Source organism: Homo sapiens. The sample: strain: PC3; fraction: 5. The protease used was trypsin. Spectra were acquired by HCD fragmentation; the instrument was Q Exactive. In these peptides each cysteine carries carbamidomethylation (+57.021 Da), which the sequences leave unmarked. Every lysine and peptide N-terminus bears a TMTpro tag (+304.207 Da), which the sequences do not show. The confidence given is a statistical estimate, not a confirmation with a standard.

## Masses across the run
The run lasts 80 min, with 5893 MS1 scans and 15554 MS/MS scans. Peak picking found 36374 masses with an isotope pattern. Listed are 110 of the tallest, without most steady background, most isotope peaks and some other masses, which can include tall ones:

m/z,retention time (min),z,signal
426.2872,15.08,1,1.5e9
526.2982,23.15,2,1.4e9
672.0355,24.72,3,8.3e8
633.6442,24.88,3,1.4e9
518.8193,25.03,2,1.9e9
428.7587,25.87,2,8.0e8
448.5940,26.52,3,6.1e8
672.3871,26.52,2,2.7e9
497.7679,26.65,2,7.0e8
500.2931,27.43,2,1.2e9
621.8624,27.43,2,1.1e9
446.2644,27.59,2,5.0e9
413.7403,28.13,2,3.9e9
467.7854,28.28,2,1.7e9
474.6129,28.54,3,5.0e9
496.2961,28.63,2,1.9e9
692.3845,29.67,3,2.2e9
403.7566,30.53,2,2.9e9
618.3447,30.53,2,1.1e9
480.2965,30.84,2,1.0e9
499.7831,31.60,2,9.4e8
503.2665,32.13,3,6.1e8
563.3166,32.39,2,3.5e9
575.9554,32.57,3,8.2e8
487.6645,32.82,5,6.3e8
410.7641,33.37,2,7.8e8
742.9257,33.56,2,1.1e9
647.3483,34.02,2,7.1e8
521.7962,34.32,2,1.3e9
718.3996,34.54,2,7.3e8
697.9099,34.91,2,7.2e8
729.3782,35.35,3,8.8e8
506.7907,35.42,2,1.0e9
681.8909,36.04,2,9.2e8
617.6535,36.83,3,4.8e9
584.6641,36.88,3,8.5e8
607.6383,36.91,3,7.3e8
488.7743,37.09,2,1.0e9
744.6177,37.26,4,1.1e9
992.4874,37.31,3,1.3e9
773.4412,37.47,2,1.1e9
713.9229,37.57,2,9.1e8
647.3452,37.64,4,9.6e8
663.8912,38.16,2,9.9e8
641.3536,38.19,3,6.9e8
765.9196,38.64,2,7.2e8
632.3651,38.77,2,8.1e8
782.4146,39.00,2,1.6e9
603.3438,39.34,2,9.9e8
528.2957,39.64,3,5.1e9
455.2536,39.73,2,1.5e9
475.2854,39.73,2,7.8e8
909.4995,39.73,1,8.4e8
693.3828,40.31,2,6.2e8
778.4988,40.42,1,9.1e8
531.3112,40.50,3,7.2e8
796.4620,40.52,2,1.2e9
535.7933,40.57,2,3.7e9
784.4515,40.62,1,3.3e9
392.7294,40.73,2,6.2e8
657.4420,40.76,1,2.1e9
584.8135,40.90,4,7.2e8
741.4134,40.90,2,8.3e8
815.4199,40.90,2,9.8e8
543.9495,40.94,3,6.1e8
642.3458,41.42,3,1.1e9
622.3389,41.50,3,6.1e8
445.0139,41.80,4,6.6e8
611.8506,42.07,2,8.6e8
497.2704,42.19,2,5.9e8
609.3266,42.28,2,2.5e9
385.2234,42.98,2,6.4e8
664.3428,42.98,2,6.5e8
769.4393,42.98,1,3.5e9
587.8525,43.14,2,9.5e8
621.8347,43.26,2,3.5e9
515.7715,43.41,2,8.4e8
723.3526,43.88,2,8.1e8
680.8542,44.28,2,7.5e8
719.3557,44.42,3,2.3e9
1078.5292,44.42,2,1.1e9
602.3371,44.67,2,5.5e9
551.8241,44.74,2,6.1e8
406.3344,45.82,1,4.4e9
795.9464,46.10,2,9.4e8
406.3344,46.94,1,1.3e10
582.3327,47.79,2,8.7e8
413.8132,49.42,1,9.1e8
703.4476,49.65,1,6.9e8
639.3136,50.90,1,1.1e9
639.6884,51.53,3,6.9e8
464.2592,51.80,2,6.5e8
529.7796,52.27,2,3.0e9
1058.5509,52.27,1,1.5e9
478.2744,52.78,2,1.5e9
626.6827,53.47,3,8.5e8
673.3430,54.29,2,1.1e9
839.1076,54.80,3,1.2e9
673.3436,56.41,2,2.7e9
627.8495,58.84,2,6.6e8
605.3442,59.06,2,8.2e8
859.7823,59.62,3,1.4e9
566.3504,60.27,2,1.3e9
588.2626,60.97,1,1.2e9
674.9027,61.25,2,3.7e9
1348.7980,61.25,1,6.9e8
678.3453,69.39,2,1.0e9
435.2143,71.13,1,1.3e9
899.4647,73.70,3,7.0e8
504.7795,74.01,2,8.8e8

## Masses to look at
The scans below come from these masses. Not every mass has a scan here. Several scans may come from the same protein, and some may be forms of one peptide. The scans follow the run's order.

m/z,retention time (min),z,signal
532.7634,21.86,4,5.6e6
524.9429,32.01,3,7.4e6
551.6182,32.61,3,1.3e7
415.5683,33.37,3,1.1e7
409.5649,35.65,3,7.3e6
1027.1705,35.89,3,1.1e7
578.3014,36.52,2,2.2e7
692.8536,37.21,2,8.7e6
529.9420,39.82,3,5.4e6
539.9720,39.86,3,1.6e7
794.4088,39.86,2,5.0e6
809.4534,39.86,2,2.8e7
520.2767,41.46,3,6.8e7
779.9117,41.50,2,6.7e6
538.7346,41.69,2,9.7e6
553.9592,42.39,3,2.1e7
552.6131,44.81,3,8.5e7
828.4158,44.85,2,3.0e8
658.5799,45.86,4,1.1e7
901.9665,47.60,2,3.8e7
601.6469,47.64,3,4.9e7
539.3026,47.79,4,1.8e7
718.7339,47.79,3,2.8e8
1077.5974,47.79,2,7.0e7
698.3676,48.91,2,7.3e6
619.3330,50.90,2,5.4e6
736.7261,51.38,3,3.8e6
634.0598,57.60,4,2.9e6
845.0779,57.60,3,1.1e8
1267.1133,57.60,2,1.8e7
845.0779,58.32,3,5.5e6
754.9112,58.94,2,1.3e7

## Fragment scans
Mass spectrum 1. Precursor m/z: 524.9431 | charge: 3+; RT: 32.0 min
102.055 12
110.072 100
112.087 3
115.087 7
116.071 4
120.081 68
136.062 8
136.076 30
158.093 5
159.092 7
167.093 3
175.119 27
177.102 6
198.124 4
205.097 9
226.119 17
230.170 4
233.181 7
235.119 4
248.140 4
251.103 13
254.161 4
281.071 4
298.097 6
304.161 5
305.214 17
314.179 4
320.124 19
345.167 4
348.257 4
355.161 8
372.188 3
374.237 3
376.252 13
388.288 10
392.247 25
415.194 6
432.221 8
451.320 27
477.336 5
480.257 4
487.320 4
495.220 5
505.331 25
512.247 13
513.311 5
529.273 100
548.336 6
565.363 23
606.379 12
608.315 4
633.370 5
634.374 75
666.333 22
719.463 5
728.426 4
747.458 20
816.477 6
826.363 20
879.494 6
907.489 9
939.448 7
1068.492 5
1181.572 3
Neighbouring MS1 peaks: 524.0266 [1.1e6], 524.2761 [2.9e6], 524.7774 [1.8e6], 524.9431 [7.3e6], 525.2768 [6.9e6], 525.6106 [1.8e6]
Fragment assignments: 175.12: y1, 304.16: y2, 432.22: y3, 529.27: y4, 666.33: y5, 826.36: y6, 939.45: y7, 1068.49: y8, 1181.57: y9, 392.25: b1, 505.33: b2, 634.37: b3, 747.46: b4, 907.49: b5, 158.09: y1-NH3, 415.19: y3-NH3, 512.25: y4-NH3, 487.32: b2-H2O, 477.34: a2, 606.38: a3, 719.46: a4, 879.49: a5, 198.12: int(PQ-CO), 226.12: int(PQ), 235.12: int(HP), 298.10: int(CH), 355.16: int(PQE), 102.06: Imm-E, 110.07: Imm-H, 112.09: Imm-R-NH3, 305.21: cleaved tag
Leading candidate: SLEICHPQER 99%

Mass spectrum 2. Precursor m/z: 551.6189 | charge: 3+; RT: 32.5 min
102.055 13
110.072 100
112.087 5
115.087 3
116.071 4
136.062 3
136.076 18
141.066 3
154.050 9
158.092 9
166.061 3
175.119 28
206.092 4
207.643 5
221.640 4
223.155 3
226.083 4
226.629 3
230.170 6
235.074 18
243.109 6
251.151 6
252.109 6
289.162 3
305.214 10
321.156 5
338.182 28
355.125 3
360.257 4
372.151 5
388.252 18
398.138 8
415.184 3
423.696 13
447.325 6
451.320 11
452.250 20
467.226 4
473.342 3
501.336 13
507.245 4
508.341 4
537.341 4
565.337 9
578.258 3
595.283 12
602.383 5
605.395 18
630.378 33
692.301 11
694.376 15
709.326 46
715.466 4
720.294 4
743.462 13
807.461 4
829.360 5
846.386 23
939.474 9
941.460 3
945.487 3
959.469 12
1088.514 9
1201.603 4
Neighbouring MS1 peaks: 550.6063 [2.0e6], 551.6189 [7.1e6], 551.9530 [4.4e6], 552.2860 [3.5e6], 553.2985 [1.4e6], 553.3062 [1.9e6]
Fragment assignments: 175.12: y1, 338.18: y2, 467.23: y3, 595.28: y4, 709.33: y5, 846.39: y6, 423.70: y6++, 959.47: y7, 1088.51: y8, 1201.60: y9, 452.25: b1, 565.34: b2, 694.38: b3, 807.46: b4, 158.09: y1-NH3, 321.16: y2-NH3, 578.26: y4-NH3, 692.30: y5-NH3, 829.36: y6-NH3, 415.18: y6-NH3++, 941.46: y7-H2O, 501.34: b2-CH4SO, 630.38: b3-CH4SO, 743.46: b4-CH4SO, 537.34: a2, 223.16: int(LH-CO), 243.11: int(NQ), 251.15: int(LH), 252.11: int(HN), 372.15: int(NQE), 102.06: Imm-E, 110.07: Imm-H, 112.09: Imm-R-NH3, 136.08: Imm-Y, 305.21: cleaved tag
Leading candidate: M[+15.9949]IELHNQEYR 99%

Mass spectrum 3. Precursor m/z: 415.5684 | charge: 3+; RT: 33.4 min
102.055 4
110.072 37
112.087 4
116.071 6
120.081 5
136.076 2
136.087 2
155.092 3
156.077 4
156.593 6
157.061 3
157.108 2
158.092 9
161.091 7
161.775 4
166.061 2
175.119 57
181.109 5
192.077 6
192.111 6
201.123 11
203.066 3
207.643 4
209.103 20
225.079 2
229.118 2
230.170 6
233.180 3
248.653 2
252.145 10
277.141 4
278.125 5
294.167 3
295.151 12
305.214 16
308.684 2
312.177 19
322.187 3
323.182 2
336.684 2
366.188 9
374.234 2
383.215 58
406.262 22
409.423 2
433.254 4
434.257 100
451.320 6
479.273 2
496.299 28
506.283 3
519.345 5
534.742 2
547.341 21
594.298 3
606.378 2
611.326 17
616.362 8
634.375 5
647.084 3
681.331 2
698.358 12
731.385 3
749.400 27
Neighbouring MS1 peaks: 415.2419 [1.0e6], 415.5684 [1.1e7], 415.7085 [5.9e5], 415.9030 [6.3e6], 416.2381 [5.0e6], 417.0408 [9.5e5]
Fragment assignments: 175.12: y1, 312.18: y2, 156.59: y2++, 383.22: y3, 192.11: y3++, 496.30: y4, 248.65: y4++, 611.33: y5, 698.36: y6, 434.26: b1, 547.34: b2, 634.38: b3, 749.40: b4, 157.11: y1-H2O, 158.09: y1-NH3, 294.17: y2-H2O, 295.15: y2-NH3, 366.19: y3-NH3, 479.27: y4-NH3, 594.30: y5-NH3, 681.33: y6-NH3, 616.36: b3-H2O, 731.39: b4-H2O, 406.26: a1, 519.35: a2, 606.38: a3, 181.11: int(AH-CO), 201.12: int(LS), 203.07: int(SD), 209.10: int(AH), 229.12: int(DI), 322.19: int(IAH), 102.06: Imm-E, 110.07: Imm-H, 112.09: Imm-R-NH3, 305.21: cleaved tag
Leading candidate: ELSDIAHR 99%

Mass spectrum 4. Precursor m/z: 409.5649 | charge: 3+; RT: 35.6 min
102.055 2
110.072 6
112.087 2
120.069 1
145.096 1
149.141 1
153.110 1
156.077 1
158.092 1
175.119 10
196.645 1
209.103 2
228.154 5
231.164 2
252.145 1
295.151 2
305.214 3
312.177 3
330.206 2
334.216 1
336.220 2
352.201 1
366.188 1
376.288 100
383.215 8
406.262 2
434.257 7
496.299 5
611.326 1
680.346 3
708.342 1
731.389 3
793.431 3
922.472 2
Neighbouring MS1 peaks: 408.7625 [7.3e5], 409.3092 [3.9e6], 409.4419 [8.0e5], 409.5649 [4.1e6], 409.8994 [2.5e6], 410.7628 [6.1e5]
Relative to scan 3, this peptide measures about 18.01 Da lighter. Shared peaks include scan 3's b1, y1, y2, y3, y4 and y5. Moved by the same mass: that scan's b4 to 731.39, y6 to 680.35.
Fragment assignments: 175.12: y1, 312.18: y2, 383.22: y3, 496.30: y4, 611.33: y5, 680.35: y6, 793.43: y7, 434.26: b1, 731.39: b4, 158.09: y1-NH3, 295.15: y2-NH3, 366.19: y3-NH3, 406.26: a1, 102.06: Imm-E, 110.07: Imm-H, 112.09: Imm-R-NH3, 305.21: cleaved tag
Leading candidate: ELS[-18.0106]DIAHR 85%

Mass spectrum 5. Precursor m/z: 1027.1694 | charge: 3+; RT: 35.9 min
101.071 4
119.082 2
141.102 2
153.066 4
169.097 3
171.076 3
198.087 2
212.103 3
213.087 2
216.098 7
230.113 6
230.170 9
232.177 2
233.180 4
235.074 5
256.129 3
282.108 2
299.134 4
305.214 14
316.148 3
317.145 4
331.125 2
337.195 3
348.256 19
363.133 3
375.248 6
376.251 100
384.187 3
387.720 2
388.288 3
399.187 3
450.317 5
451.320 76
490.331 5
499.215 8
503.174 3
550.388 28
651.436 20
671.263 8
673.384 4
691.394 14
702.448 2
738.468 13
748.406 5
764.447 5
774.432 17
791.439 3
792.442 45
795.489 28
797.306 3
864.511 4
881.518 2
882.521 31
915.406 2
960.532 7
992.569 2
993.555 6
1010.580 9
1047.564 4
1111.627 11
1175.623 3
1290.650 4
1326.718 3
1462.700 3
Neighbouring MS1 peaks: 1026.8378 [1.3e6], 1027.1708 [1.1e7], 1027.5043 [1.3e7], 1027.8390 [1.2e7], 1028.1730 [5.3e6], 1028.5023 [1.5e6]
Fragment assignments: no ion series assigned
Leading candidate: no confident match

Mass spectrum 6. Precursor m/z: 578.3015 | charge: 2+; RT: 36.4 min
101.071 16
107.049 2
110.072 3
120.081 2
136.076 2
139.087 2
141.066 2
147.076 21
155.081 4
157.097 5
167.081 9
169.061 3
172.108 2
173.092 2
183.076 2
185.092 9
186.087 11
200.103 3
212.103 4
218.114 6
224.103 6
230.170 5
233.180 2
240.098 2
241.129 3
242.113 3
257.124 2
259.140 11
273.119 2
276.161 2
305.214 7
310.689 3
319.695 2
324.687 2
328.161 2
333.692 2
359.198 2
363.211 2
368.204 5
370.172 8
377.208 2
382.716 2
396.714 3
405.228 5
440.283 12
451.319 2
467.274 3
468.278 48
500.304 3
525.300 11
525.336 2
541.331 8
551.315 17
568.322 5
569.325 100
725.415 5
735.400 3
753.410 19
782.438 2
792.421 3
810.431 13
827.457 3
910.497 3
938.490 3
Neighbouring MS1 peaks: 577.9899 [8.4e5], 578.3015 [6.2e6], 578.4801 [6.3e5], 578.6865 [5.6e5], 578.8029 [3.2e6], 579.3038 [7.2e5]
Fragment assignments: 147.08: y2, 218.11: y3, 468.28: b1, 569.33: b2, 753.41: b4, 810.43: b5, 938.49: b6, 200.10: y3-H2O, 328.16: y4-H2O, 551.32: b2-H2O, 735.40: b4-H2O, 792.42: b5-H2O, 440.28: a1, 541.33: a2, 725.42: a4, 782.44: a5, 910.50: a6, 157.10: int(PS-CO), 167.08: int(PS-H2O), 185.09: int(PS), 186.09: int(GQ), 224.10: int(PSG-H2O), 242.11: int(PSG), 257.12: int(GQA), 273.12: int(SGQ), 370.17: int(PSGQ), 101.07: Imm-Q, 136.08: Imm-Y, 305.21: cleaved tag
Leading candidate: YTPSGQAGA 99%

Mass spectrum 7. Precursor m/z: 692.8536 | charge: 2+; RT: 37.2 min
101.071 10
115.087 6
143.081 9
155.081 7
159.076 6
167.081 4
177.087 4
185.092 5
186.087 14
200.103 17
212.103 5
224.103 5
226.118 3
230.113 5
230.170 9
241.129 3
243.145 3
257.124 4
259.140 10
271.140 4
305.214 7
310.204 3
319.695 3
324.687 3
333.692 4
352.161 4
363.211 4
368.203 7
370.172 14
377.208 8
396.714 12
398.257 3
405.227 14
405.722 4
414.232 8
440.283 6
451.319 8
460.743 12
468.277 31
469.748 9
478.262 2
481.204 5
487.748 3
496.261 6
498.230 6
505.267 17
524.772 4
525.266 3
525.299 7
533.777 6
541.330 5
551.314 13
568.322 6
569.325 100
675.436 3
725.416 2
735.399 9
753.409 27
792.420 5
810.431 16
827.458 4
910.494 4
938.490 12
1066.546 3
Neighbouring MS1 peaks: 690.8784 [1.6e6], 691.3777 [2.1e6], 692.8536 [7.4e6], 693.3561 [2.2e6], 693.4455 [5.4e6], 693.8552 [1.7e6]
Relative to scan 6, the neutral mass is about 229.10 Da heavier. Shared peaks include scan 6's b1, b2, b4, b5 and b6.
Fragment assignments: 177.09: y2, 468.28: b1, 569.33: b2, 753.41: b4, 810.43: b5, 938.49: b6, 1066.55: b8, 159.08: y2-H2O, 230.11: y3-H2O, 551.31: b2-H2O, 735.40: b4-H2O, 792.42: b5-H2O, 440.28: a1, 541.33: a2, 725.42: a4, 910.49: a6, 115.09: int(AA-CO), 143.08: int(AA), 167.08: int(PS-H2O), 185.09: int(PS), 186.09: int(GQ), 200.10: int(QA), 257.12: int(GQA), 271.14: int(AGAA), 370.17: int(PSGQ), 498.23: int(PSGQAG), 101.07: Imm-Q, 305.21: cleaved tag
Leading candidate: YTPSGQAGAAAS 99%

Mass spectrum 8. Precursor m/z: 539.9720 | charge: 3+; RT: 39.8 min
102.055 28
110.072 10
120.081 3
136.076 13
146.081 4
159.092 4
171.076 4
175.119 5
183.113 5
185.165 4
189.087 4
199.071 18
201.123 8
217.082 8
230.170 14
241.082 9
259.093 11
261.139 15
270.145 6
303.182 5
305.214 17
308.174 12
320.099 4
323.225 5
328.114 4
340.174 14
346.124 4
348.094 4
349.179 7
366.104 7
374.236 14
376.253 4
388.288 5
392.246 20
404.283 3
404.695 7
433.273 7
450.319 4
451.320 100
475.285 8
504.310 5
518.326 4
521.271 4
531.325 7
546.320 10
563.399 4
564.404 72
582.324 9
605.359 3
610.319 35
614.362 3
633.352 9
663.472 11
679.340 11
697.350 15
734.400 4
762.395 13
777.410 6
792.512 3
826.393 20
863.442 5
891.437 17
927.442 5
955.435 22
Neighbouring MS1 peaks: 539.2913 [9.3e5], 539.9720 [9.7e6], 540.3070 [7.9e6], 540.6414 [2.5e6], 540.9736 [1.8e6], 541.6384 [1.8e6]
Fragment assignments: 451.32: y1, 564.40: y2, 663.47: y3, 792.51: y4, 392.25: b1, 610.32: b3, 697.35: b4, 826.39: b5, 955.44: b6, 475.29: b2-CH4SO, 521.27: b2-H2O, 546.32: b3-CH4SO, 633.35: b4-CH4SO, 679.34: b4-H2O, 762.40: b5-CH4SO, 891.44: b6-CH4SO, 582.32: a3, 927.44: a6, 189.09: int(SE-CO), 199.07: int(SE-H2O), 217.08: int(SE), 241.08: int(EE-H2O), 259.09: int(EE), 328.11: int(SEE-H2O), 346.12: int(SEE), 102.06: Imm-E, 305.21: cleaved tag
Leading candidate: SM[+15.9949]ASEEVLK 99%

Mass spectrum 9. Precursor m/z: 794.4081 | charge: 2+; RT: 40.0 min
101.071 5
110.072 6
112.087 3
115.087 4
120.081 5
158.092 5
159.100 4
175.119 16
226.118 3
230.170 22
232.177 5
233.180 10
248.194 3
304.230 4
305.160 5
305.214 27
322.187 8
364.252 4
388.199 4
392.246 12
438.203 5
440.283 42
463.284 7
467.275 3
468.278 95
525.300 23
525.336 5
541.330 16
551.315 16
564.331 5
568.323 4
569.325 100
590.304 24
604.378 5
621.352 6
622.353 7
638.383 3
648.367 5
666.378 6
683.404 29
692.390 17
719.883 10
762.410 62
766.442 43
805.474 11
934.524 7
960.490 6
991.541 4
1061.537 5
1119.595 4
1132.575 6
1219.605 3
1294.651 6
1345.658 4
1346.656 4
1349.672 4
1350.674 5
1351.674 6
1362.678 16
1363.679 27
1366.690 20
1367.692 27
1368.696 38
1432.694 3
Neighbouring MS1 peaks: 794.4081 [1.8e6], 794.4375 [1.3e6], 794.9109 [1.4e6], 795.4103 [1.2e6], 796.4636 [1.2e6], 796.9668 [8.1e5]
Fragment assignments: 175.12: y1, 322.19: y2, 392.25: b1, 463.28: b2, 564.33: b3, 621.35: b4, 692.39: b5, 805.47: b6, 934.52: b7, 991.54: b8, 1119.60: b9, 158.09: y1-NH3, 305.16: y2-NH3, 590.30: y5-CH4SO, 960.49: y9-CH4SO, 1061.54: y10-CH4SO, 1132.58: y11-CH4SO, 364.25: a1, 762.41: parent-CH4SO++, 101.07: Imm-Q, 112.09: Imm-R-NH3, 120.08: Imm-F, 305.21: cleaved tag
Leading candidate: SATGALEGQM[+15.9949]FR 90%

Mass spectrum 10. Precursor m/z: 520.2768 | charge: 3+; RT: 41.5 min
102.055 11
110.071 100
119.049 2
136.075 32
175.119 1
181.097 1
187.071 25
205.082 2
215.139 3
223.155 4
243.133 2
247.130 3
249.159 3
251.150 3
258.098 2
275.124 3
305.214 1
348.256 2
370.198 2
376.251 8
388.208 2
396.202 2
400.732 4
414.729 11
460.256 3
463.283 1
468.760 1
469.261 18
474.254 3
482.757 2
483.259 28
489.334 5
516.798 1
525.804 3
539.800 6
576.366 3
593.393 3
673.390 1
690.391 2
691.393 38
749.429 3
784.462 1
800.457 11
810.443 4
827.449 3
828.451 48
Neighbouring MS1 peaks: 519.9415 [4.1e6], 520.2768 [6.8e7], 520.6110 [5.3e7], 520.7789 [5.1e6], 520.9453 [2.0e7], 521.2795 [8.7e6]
Fragment assignments: 205.08: y2, 376.25: b1, 489.33: b2, 576.37: b3, 691.39: b4, 828.45: b5, 414.73: b5++, 483.26: b6++, 539.80: b7++, 187.07: y2-H2O, 810.44: b5-H2O, 474.25: b6-H2O++, 348.26: a1, 800.46: a5, 215.14: int(LE-CO), 223.16: int(HI-CO), 243.13: int(LE), 247.13: int(HH-CO), 251.15: int(HI), 275.12: int(HH), 388.21: int(HHI), 102.06: Imm-E, 110.07: Imm-H, 136.08: Imm-Y, 305.21: cleaved tag
Leading candidate: ALSDHHIYLEG 99%

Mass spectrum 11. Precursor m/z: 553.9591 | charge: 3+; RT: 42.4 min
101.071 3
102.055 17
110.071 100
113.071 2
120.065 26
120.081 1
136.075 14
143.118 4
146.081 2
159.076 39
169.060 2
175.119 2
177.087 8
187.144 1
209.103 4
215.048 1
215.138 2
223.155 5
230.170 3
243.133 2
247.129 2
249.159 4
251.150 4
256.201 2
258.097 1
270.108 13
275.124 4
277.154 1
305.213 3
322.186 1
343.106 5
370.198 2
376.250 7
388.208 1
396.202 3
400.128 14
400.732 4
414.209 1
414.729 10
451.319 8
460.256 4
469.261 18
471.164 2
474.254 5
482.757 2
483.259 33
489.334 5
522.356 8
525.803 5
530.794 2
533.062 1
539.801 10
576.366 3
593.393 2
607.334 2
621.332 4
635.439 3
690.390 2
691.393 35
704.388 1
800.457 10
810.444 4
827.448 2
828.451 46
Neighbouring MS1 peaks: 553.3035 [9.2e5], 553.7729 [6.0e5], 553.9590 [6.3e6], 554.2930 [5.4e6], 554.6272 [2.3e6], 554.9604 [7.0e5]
Relative to scan 10, this peptide measures about 101.05 Da heavier. Recurring here: scan 10's b1, b2, b3, b4, b5, b5++, b6++ and b7++.
Fragment assignments: 120.07: y1, 177.09: y2, 376.25: b1, 489.33: b2, 576.37: b3, 691.39: b4, 828.45: b5, 414.73: b5++, 483.26: b6++, 539.80: b7++, 621.33: b8++, 102.06: y1-H2O, 159.08: y2-H2O, 810.44: b5-H2O, 474.25: b6-H2O++, 530.79: b7-H2O++, 800.46: a5, 215.14: int(LE-CO), 223.16: int(HI-CO), 243.13: int(LE), 247.13: int(HH-CO), 249.16: int(IY-CO), 251.15: int(HI), 275.12: int(HH), 277.15: int(IY), 388.21: int(HHI), 414.21: int(HIY), 110.07: Imm-H, 136.08: Imm-Y, 305.21: cleaved tag
Leading candidate: ALSDHHIYLEGT 99%

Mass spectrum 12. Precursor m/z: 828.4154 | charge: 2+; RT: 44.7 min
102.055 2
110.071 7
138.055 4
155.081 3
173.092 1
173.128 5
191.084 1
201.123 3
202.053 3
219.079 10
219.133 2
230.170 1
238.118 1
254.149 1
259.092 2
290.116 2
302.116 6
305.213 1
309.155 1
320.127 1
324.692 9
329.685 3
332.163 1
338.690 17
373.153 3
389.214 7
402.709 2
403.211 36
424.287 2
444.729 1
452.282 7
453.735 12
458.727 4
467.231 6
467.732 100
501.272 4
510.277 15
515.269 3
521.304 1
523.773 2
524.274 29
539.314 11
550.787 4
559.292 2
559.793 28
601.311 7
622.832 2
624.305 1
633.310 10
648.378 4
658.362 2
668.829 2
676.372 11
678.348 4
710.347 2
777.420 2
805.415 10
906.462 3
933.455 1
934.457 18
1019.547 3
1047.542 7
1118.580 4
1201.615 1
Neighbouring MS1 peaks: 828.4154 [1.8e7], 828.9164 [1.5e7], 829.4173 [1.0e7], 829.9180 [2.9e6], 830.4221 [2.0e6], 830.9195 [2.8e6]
Fragment assignments: 219.13: y2, 452.28: b1, 539.31: b2, 676.37: b3, 805.42: b4, 934.46: b5, 1047.54: b6, 524.27: b6++, 1118.58: b7, 559.79: b7++, 633.31: b8++, 668.83: b9++, 102.06: y1-H2O, 201.12: y2-H2O, 521.30: b2-H2O, 658.36: b3-H2O, 515.27: b6-H2O++, 550.79: b7-H2O++, 1201.62: b8-CH4SO, 624.31: b8-H2O++, 710.35: b10-H2O++, 424.29: a1, 648.38: a3, 777.42: a4, 906.46: a5, 1019.55: a6, 290.12: int(AM[+15.9949]A), 302.12: int(M[+15.9949]AT-H2O), 320.13: int(M[+15.9949]AT), 332.16: int(IAM[+15.9949]), 110.07: Imm-H, 305.21: cleaved tag
Leading candidate: FSHEEIAM[+15.9949]ATVT 99%

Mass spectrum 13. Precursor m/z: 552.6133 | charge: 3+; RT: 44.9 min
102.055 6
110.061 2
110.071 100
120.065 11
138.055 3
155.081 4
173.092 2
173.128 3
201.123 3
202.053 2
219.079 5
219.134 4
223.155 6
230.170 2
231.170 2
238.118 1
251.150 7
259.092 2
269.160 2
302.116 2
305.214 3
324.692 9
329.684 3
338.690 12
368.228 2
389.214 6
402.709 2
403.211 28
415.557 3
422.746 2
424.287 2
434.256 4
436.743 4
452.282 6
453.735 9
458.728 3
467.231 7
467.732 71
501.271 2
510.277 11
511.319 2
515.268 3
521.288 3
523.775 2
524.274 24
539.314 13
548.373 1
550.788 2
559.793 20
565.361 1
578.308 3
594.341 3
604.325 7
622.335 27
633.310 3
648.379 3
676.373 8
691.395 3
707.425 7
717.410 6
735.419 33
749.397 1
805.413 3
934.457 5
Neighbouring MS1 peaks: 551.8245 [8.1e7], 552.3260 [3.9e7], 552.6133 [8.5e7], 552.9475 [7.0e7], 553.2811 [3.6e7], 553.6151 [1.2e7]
The same neutral mass as scan 12, at another charge and at about the same time. Recurring here: that scan's b2, b3, b4, b5, b6++, b7++, b8++ and y2.
Fragment assignments: 120.07: y1, 219.13: y2, 452.28: b1, 539.31: b2, 676.37: b3, 338.69: b3++, 805.41: b4, 403.21: b4++, 934.46: b5, 467.73: b5++, 524.27: b6++, 559.79: b7++, 633.31: b8++, 102.06: y1-H2O, 201.12: y2-H2O, 329.68: b3-H2O++, 458.73: b5-H2O++, 515.27: b6-H2O++, 550.79: b7-H2O++, 424.29: a1, 511.32: a2, 648.38: a3, 155.08: int(AT-H2O), 173.09: int(AT), 219.08: int(AM[+15.9949]), 259.09: int(EE), 110.07: Imm-H, 305.21: cleaved tag
Leading candidate: FSHEEIAM[+15.9949]ATVT 99%

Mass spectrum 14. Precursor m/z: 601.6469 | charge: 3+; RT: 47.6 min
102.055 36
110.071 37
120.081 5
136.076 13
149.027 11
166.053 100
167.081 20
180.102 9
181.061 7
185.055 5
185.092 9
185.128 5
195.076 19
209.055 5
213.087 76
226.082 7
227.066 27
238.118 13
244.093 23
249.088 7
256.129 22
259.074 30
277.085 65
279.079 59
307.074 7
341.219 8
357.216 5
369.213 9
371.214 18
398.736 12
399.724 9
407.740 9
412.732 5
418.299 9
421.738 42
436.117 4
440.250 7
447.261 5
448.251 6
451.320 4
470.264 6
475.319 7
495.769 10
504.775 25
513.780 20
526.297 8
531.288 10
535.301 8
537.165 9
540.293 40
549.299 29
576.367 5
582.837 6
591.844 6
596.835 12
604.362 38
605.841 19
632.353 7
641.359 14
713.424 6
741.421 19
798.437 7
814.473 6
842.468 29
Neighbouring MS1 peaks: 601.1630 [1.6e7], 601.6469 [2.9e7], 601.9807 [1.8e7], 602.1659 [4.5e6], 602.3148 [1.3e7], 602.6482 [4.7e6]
Fragment assignments: 418.30: b1, 475.32: b2, 604.36: b3, 741.42: b4, 371.21: b4++, 842.47: b5, 421.74: b5++, 470.26: b6++, 513.78: b7++, 549.30: b8++, 605.84: b9++, 641.36: b10++, 244.09: y2-H2O, 412.73: b5-H2O++, 504.78: b7-H2O++, 540.29: b8-H2O++, 596.84: b9-H2O++, 632.35: b10-H2O++, 576.37: a3, 713.42: a4, 814.47: a5, 238.12: int(PSA-H2O), 256.13: int(PSA), 369.21: int(PSAL), 440.25: int(PSALA), 102.06: Imm-E, 110.07: Imm-H
Leading candidate: IGEHTPSALAIM[+15.9949]EN 99%

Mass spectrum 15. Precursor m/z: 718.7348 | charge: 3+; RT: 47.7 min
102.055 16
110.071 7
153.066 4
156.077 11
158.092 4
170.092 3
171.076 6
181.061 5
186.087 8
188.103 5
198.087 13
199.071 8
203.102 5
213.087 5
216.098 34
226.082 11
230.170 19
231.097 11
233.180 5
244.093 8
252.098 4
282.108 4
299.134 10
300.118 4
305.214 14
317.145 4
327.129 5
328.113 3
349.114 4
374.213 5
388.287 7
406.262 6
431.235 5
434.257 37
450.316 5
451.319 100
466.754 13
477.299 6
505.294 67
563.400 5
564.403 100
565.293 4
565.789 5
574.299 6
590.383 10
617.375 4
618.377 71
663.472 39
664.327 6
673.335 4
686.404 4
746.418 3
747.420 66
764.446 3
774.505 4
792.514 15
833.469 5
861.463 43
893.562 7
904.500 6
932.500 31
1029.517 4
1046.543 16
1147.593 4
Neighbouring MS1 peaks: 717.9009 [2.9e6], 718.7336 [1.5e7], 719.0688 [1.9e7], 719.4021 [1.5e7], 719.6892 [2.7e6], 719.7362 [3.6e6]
Fragment assignments: 451.32: y1, 564.40: y2, 663.47: y3, 792.51: y4, 893.56: y5, 434.26: b1, 505.29: b2, 618.38: b3, 747.42: b4, 861.46: b5, 932.50: b6, 1046.54: b7, 1147.59: b8, 774.51: y4-H2O, 1029.52: b7-NH3, 406.26: a1, 477.30: a2, 590.38: a3, 833.47: a5, 904.50: a6, 158.09: int(NA-CO), 186.09: int(NA), 188.10: int(NT-CO), 198.09: int(NT-H2O), 203.10: int(TE-CO), 213.09: int(TE-H2O), 216.10: int(NT), 226.08: int(EN-H2O), 231.10: int(TE), 244.09: int(EN), 299.13: int(TNT-H2O), 317.15: int(TNT), 102.06: Imm-E, 305.21: cleaved tag
Leading candidate: EALENANTNTEVLK 99%

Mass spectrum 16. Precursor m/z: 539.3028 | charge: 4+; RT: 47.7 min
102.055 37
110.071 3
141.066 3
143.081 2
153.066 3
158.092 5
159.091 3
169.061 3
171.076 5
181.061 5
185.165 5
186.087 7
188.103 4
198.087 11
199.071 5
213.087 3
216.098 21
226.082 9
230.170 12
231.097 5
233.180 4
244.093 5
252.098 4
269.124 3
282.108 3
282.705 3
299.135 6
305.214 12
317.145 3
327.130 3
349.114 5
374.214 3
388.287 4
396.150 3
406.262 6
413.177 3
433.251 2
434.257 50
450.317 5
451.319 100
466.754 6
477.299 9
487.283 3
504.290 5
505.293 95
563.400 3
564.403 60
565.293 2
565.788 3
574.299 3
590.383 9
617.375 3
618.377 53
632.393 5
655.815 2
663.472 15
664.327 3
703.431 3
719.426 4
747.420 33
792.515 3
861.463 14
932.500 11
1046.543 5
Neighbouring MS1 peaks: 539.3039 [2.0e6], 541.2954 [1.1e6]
Same neutral mass as scan 15, in a different charge state and at about the same time. Shared peaks include scan 15's b4, b5, b6, b7, y1, y2, y3 and y4.
Fragment assignments: 451.32: y1, 564.40: y2, 282.71: y2++, 663.47: y3, 792.52: y4, 434.26: b1, 505.29: b2, 618.38: b3, 747.42: b4, 861.46: b5, 932.50: b6, 1046.54: b7, 487.28: b2-H2O, 406.26: a1, 477.30: a2, 590.38: a3, 719.43: a4, 158.09: int(NA-CO), 186.09: int(NA), 188.10: int(NT-CO), 198.09: int(NT-H2O), 213.09: int(TE-H2O), 216.10: int(NT), 226.08: int(EN-H2O), 231.10: int(TE), 244.09: int(EN), 299.14: int(TNT-H2O), 317.15: int(TNT), 102.06: Imm-E, 305.21: cleaved tag
Leading candidate: EALENANTNTEVLK 99%

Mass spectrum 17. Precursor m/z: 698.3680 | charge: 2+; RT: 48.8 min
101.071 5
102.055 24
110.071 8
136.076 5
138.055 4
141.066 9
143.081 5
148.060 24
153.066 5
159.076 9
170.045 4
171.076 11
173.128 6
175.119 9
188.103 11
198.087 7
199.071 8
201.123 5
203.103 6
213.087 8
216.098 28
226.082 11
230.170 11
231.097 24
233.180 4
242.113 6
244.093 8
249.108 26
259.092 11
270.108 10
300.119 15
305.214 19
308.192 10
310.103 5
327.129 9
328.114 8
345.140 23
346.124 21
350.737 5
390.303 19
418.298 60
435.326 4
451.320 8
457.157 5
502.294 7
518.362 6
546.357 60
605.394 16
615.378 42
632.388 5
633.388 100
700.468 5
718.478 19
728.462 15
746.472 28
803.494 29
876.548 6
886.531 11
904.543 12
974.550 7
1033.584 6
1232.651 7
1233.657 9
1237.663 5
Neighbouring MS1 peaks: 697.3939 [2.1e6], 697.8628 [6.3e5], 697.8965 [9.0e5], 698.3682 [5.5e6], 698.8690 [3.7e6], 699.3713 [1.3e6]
Fragment assignments: 148.06: y1, 249.11: y2, 418.30: b1, 546.36: b2, 633.39: b3, 746.47: b4, 803.49: b5, 904.54: b6, 1033.58: b7, 231.10: y2-H2O, 345.14: y3-H2O, 346.12: y3-NH3, 615.38: b3-H2O, 728.46: b4-H2O, 886.53: b6-H2O, 390.30: a1, 518.36: a2, 605.39: a3, 718.48: a4, 876.55: a6, 141.07: int(GT-H2O), 159.08: int(GT), 173.13: int(SI-CO), 188.10: int(QS-CO), 198.09: int(QS-H2O), 201.12: int(SI), 216.10: int(QS), 226.08: int(EN-H2O), 244.09: int(EN), 101.07: Imm-Q, 102.06: Imm-E, 305.21: cleaved tag
Leading candidate: LQSIGTENTE 99%

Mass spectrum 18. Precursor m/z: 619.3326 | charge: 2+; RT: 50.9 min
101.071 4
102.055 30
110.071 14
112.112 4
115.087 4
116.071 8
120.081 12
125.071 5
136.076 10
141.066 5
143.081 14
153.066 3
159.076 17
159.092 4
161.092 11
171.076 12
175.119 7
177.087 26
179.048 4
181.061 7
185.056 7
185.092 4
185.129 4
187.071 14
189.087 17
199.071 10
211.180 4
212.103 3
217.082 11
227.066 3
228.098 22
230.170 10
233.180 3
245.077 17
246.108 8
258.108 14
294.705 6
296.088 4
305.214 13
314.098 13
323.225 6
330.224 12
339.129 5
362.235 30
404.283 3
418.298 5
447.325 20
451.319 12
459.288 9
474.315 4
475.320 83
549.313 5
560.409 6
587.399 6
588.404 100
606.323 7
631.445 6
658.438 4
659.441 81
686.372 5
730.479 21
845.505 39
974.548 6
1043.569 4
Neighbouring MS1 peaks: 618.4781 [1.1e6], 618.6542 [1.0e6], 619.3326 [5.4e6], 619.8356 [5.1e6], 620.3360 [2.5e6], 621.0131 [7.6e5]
Fragment assignments: 177.09: y2, 362.24: b1, 475.32: b2, 588.40: b3, 659.44: b4, 730.48: b5, 845.51: b6, 974.55: b7, 159.08: y2-H2O, 246.11: y3-H2O, 1043.57: b8-H2O, 447.33: a2, 560.41: a3, 631.45: a4, 115.09: int(AA-CO), 143.08: int(AA), 161.09: int(ST-CO), 171.08: int(ST-H2O), 185.13: int(LA), 187.07: int(AD), 189.09: int(ST), 199.07: int(ES-H2O), 217.08: int(ES), 227.07: int(DE-H2O), 245.08: int(DE), 258.11: int(AAD), 102.06: Imm-E, 305.21: cleaved tag
Leading candidate: GILAADESTG 99%

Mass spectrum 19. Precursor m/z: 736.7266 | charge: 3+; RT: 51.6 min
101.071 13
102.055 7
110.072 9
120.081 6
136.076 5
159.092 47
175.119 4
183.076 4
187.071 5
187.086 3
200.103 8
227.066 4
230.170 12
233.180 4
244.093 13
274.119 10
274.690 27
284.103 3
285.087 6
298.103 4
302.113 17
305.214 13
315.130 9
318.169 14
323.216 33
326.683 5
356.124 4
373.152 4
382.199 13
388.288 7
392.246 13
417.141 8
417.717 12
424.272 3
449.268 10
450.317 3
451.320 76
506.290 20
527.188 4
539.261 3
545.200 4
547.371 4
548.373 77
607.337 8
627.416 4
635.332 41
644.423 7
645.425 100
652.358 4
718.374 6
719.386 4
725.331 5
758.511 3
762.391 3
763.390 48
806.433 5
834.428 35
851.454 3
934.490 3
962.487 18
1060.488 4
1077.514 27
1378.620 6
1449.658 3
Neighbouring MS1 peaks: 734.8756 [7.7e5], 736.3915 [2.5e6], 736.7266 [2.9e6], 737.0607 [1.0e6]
Fragment assignments: 451.32: y1, 548.37: y2, 274.69: y2++, 645.43: y3, 323.22: y3++, 758.51: y4, 392.25: b1, 449.27: b2, 506.29: b3, 635.33: b4, 763.39: b5, 834.43: b6, 962.49: b7, 1077.51: b8, 1378.62: b10, 1449.66: b11, 627.42: y3-H2O, 1060.49: b8-NH3, 607.34: a4, 806.43: a6, 934.49: a7, 187.07: int(GE), 200.10: int(QA), 244.09: int(QD), 274.12: int(DW-CO), 302.11: int(DW), 315.13: int(GEQ), 373.15: int(WDA), 417.14: int(DWD), 545.20: int(QDWD), 101.07: Imm-Q, 102.06: Imm-E, 159.09: Imm-W, 305.21: cleaved tag
Leading candidate: SGGEQAQDWDALPPK selected as M+1 99%

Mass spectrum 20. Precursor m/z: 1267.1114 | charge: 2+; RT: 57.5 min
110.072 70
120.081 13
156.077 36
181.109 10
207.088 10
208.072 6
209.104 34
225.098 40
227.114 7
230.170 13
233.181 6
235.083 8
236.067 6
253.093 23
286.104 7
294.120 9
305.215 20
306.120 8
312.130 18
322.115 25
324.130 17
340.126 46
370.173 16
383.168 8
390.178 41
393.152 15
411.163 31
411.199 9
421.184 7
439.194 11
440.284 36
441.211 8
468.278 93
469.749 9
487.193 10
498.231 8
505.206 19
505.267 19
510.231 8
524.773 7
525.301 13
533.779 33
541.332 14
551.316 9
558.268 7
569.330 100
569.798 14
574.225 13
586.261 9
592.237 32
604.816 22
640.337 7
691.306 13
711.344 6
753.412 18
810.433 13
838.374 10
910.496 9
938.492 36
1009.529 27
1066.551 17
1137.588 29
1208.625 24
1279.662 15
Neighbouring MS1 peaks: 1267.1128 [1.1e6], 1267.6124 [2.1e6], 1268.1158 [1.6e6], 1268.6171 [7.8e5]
Compared with scan 7, the neutral mass is about 1148.52 Da heavier. Shared peaks include scan 7's b1, b2, b4, b5, b6 and b8.
Fragment assignments: 390.18: y3, 505.21: y4, 592.24: y5, 691.31: y6, 838.37: y7, 468.28: b1, 569.33: b2, 753.41: b4, 810.43: b5, 938.49: b6, 1009.53: b7, 1066.55: b8, 1137.59: b9, 1208.63: b10, 1279.66: b11, 487.19: y4-H2O, 574.23: y5-H2O, 551.32: b2-H2O, 440.28: a1, 541.33: a2, 910.50: a6, 181.11: int(HA-CO), 209.10: int(HA), 225.10: int(N[+0.9840]H-CO), 253.09: int(N[+0.9840]H), 322.12: int(SN[+0.9840]H-H2O), 324.13: int(N[+0.9840]HA), 340.13: int(SN[+0.9840]H), 370.17: int(PSGQ), 411.16: int(SN[+0.9840]HA), 439.19: int(VSN[+0.9840]H), 441.21: int(PSGQA), 498.23: int(PSGQAG), 110.07: Imm-H, 120.08: Imm-F, 305.22: cleaved tag
Leading candidate: YTPSGQAGAAASESLFVSN[+0.9840]HAY 99%

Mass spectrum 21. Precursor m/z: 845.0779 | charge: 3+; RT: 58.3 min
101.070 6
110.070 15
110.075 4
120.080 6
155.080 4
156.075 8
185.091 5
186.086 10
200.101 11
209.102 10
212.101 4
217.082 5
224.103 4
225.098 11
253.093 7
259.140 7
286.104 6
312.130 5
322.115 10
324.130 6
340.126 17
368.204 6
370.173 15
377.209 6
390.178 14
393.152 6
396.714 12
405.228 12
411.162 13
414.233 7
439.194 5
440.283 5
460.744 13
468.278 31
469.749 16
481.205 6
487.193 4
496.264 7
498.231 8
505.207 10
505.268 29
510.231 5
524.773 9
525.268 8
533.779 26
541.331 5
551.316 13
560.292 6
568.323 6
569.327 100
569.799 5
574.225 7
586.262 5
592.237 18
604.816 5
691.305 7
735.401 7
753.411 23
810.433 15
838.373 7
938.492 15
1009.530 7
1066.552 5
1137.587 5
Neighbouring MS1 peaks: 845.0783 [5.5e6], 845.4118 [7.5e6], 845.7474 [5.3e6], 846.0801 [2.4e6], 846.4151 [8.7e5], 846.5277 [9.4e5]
Same neutral mass as scan 20, at another charge. Recurring here: that scan's b7, b8, b9, y3, y4, y5, y6 and y7.
Fragment assignments: 390.18: y3, 505.21: y4, 592.24: y5, 691.31: y6, 838.37: y7, 468.28: b1, 569.33: b2, 753.41: b4, 810.43: b5, 938.49: b6, 1009.53: b7, 1066.55: b8, 1137.59: b9, 487.19: y4-H2O, 574.23: y5-H2O, 551.32: b2-H2O, 735.40: b4-H2O, 440.28: a1, 541.33: a2, 185.09: int(PS), 186.09: int(GQ), 200.10: int(QA), 209.10: int(HA), 217.08: int(SE), 225.10: int(N[+0.9840]H-CO), 253.09: int(N[+0.9840]H), 322.12: int(SN[+0.9840]H-H2O), 324.13: int(N[+0.9840]HA), 340.13: int(SN[+0.9840]H), 370.17: int(PSGQ), 411.16: int(SN[+0.9840]HA), 439.19: int(VSN[+0.9840]H), 498.23: int(PSGQAG), 101.07: Imm-Q, 110.07: Imm-H, 120.08: Imm-F
Leading candidate: YTPSGQAGAAASESLFVSN[+0.9840]HAY 99%

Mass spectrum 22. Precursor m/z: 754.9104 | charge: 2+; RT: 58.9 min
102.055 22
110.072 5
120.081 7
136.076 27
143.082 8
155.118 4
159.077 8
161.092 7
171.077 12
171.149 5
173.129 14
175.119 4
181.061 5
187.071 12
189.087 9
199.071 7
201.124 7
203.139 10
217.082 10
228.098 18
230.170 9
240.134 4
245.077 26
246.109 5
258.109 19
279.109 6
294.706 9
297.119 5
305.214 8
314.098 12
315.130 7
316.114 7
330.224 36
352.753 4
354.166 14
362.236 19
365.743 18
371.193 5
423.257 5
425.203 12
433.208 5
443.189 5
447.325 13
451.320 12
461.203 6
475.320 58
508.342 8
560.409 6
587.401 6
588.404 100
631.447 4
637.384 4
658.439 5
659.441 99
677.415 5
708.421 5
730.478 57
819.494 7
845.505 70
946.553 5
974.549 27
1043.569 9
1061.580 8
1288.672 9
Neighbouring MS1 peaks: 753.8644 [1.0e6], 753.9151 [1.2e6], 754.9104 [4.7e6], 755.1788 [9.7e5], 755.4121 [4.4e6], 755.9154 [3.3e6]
Against scan 18, the neutral mass is about 271.16 Da heavier. Recurring here: scan 18's b1, b2, b3, b4, b5, b6 and b7.
Fragment assignments: 203.14: y2, 362.24: b1, 475.32: b2, 588.40: b3, 659.44: b4, 730.48: b5, 845.51: b6, 974.55: b7, 1061.58: b8, 1043.57: b8-H2O, 1288.67: b11-H2O, 447.33: a2, 560.41: a3, 631.45: a4, 946.55: a7, 143.08: int(AA), 159.08: int(TG), 161.09: int(ST-CO), 171.08: int(ST-H2O), 173.13: int(SI-CO), 187.07: int(AD), 189.09: int(ST), 199.07: int(ES-H2O), 201.12: int(SI), 217.08: int(ES), 228.10: int(STG-H2O), 245.08: int(DE), 246.11: int(STG), 258.11: int(AAD), 316.11: int(ADE), 371.19: int(LAAD), 102.06: Imm-E, 305.21: cleaved tag
Leading candidate: GILAADESTGSIA 99%

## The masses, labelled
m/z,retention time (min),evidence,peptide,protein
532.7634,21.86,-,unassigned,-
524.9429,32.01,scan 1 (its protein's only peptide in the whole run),SLEICHPQER,ACOT9 (rests on one peptide)
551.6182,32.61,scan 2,M[+15.9949]IELHNQEYR,CTSL
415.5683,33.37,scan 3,ELSDIAHR,ALDOA
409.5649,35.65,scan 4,ELS[-18.0106]DIAHR,ALDOA
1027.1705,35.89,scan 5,unassigned,-
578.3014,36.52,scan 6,YTPSGQAGA,ALDOA
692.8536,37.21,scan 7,YTPSGQAGAAAS,ALDOA
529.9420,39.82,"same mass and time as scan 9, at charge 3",SATGALEGQM[+15.9949]FR,CTSL (or a close relative)
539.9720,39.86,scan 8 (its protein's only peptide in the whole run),SM[+15.9949]ASEEVLK,NUP50 (rests on one peptide)
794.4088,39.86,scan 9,SATGALEGQM[+15.9949]FR,CTSL (or a close relative)
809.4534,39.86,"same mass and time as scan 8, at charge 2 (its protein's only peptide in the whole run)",SM[+15.9949]ASEEVLK,NUP50 (rests on one peptide)
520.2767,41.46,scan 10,ALSDHHIYLEG,ALDOA
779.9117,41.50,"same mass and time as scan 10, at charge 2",ALSDHHIYLEG,ALDOA
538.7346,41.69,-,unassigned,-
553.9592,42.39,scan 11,ALSDHHIYLEGT,ALDOA
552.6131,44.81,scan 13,FSHEEIAM[+15.9949]ATVT,ALDOA
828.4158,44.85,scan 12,FSHEEIAM[+15.9949]ATVT,ALDOA
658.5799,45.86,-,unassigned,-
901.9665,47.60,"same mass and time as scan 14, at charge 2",IGEHTPSALAIM[+15.9949]EN,ALDOA
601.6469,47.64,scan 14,IGEHTPSALAIM[+15.9949]EN,ALDOA
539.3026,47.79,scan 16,EALENANTNTEVLK,CHMP4B
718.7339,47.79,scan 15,EALENANTNTEVLK,CHMP4B
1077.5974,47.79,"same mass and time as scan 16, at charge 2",EALENANTNTEVLK,CHMP4B
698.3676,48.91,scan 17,LQSIGTENTE,ALDOA
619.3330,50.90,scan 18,GILAADESTG,ALDOA
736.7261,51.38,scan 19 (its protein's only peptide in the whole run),SGGEQAQDWDALPPK selected as M+1,EMG1 (rests on one peptide)
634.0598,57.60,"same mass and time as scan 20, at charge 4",YTPSGQAGAAASESLFVSN[+0.9840]HAY,ALDOA
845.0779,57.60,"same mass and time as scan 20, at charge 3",YTPSGQAGAAASESLFVSN[+0.9840]HAY,ALDOA
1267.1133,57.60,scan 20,YTPSGQAGAAASESLFVSN[+0.9840]HAY,ALDOA
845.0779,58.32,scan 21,YTPSGQAGAAASESLFVSN[+0.9840]HAY,ALDOA
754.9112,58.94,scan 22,GILAADESTGSIA,ALDOA

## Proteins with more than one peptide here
- Scans 2 and 9: 2 peptides of Procathepsin L (CTSL, P07711). These scans cover residues 58-67 and 142-153 of its 333 residues. 1 of the peptides could also come from a close relative.
- Scans 3, 4, 6, 7, 10, 11, 12, 13, 14, 17, 18, 20, 21 and 22: 11 peptides of Fructose-bisphosphate aldolase A (ALDOA, P04075). These scans cover residues 15-22, 29-41, 44-53, 154-167, 216-227, 244-255 and 343-364 of its 364 residues.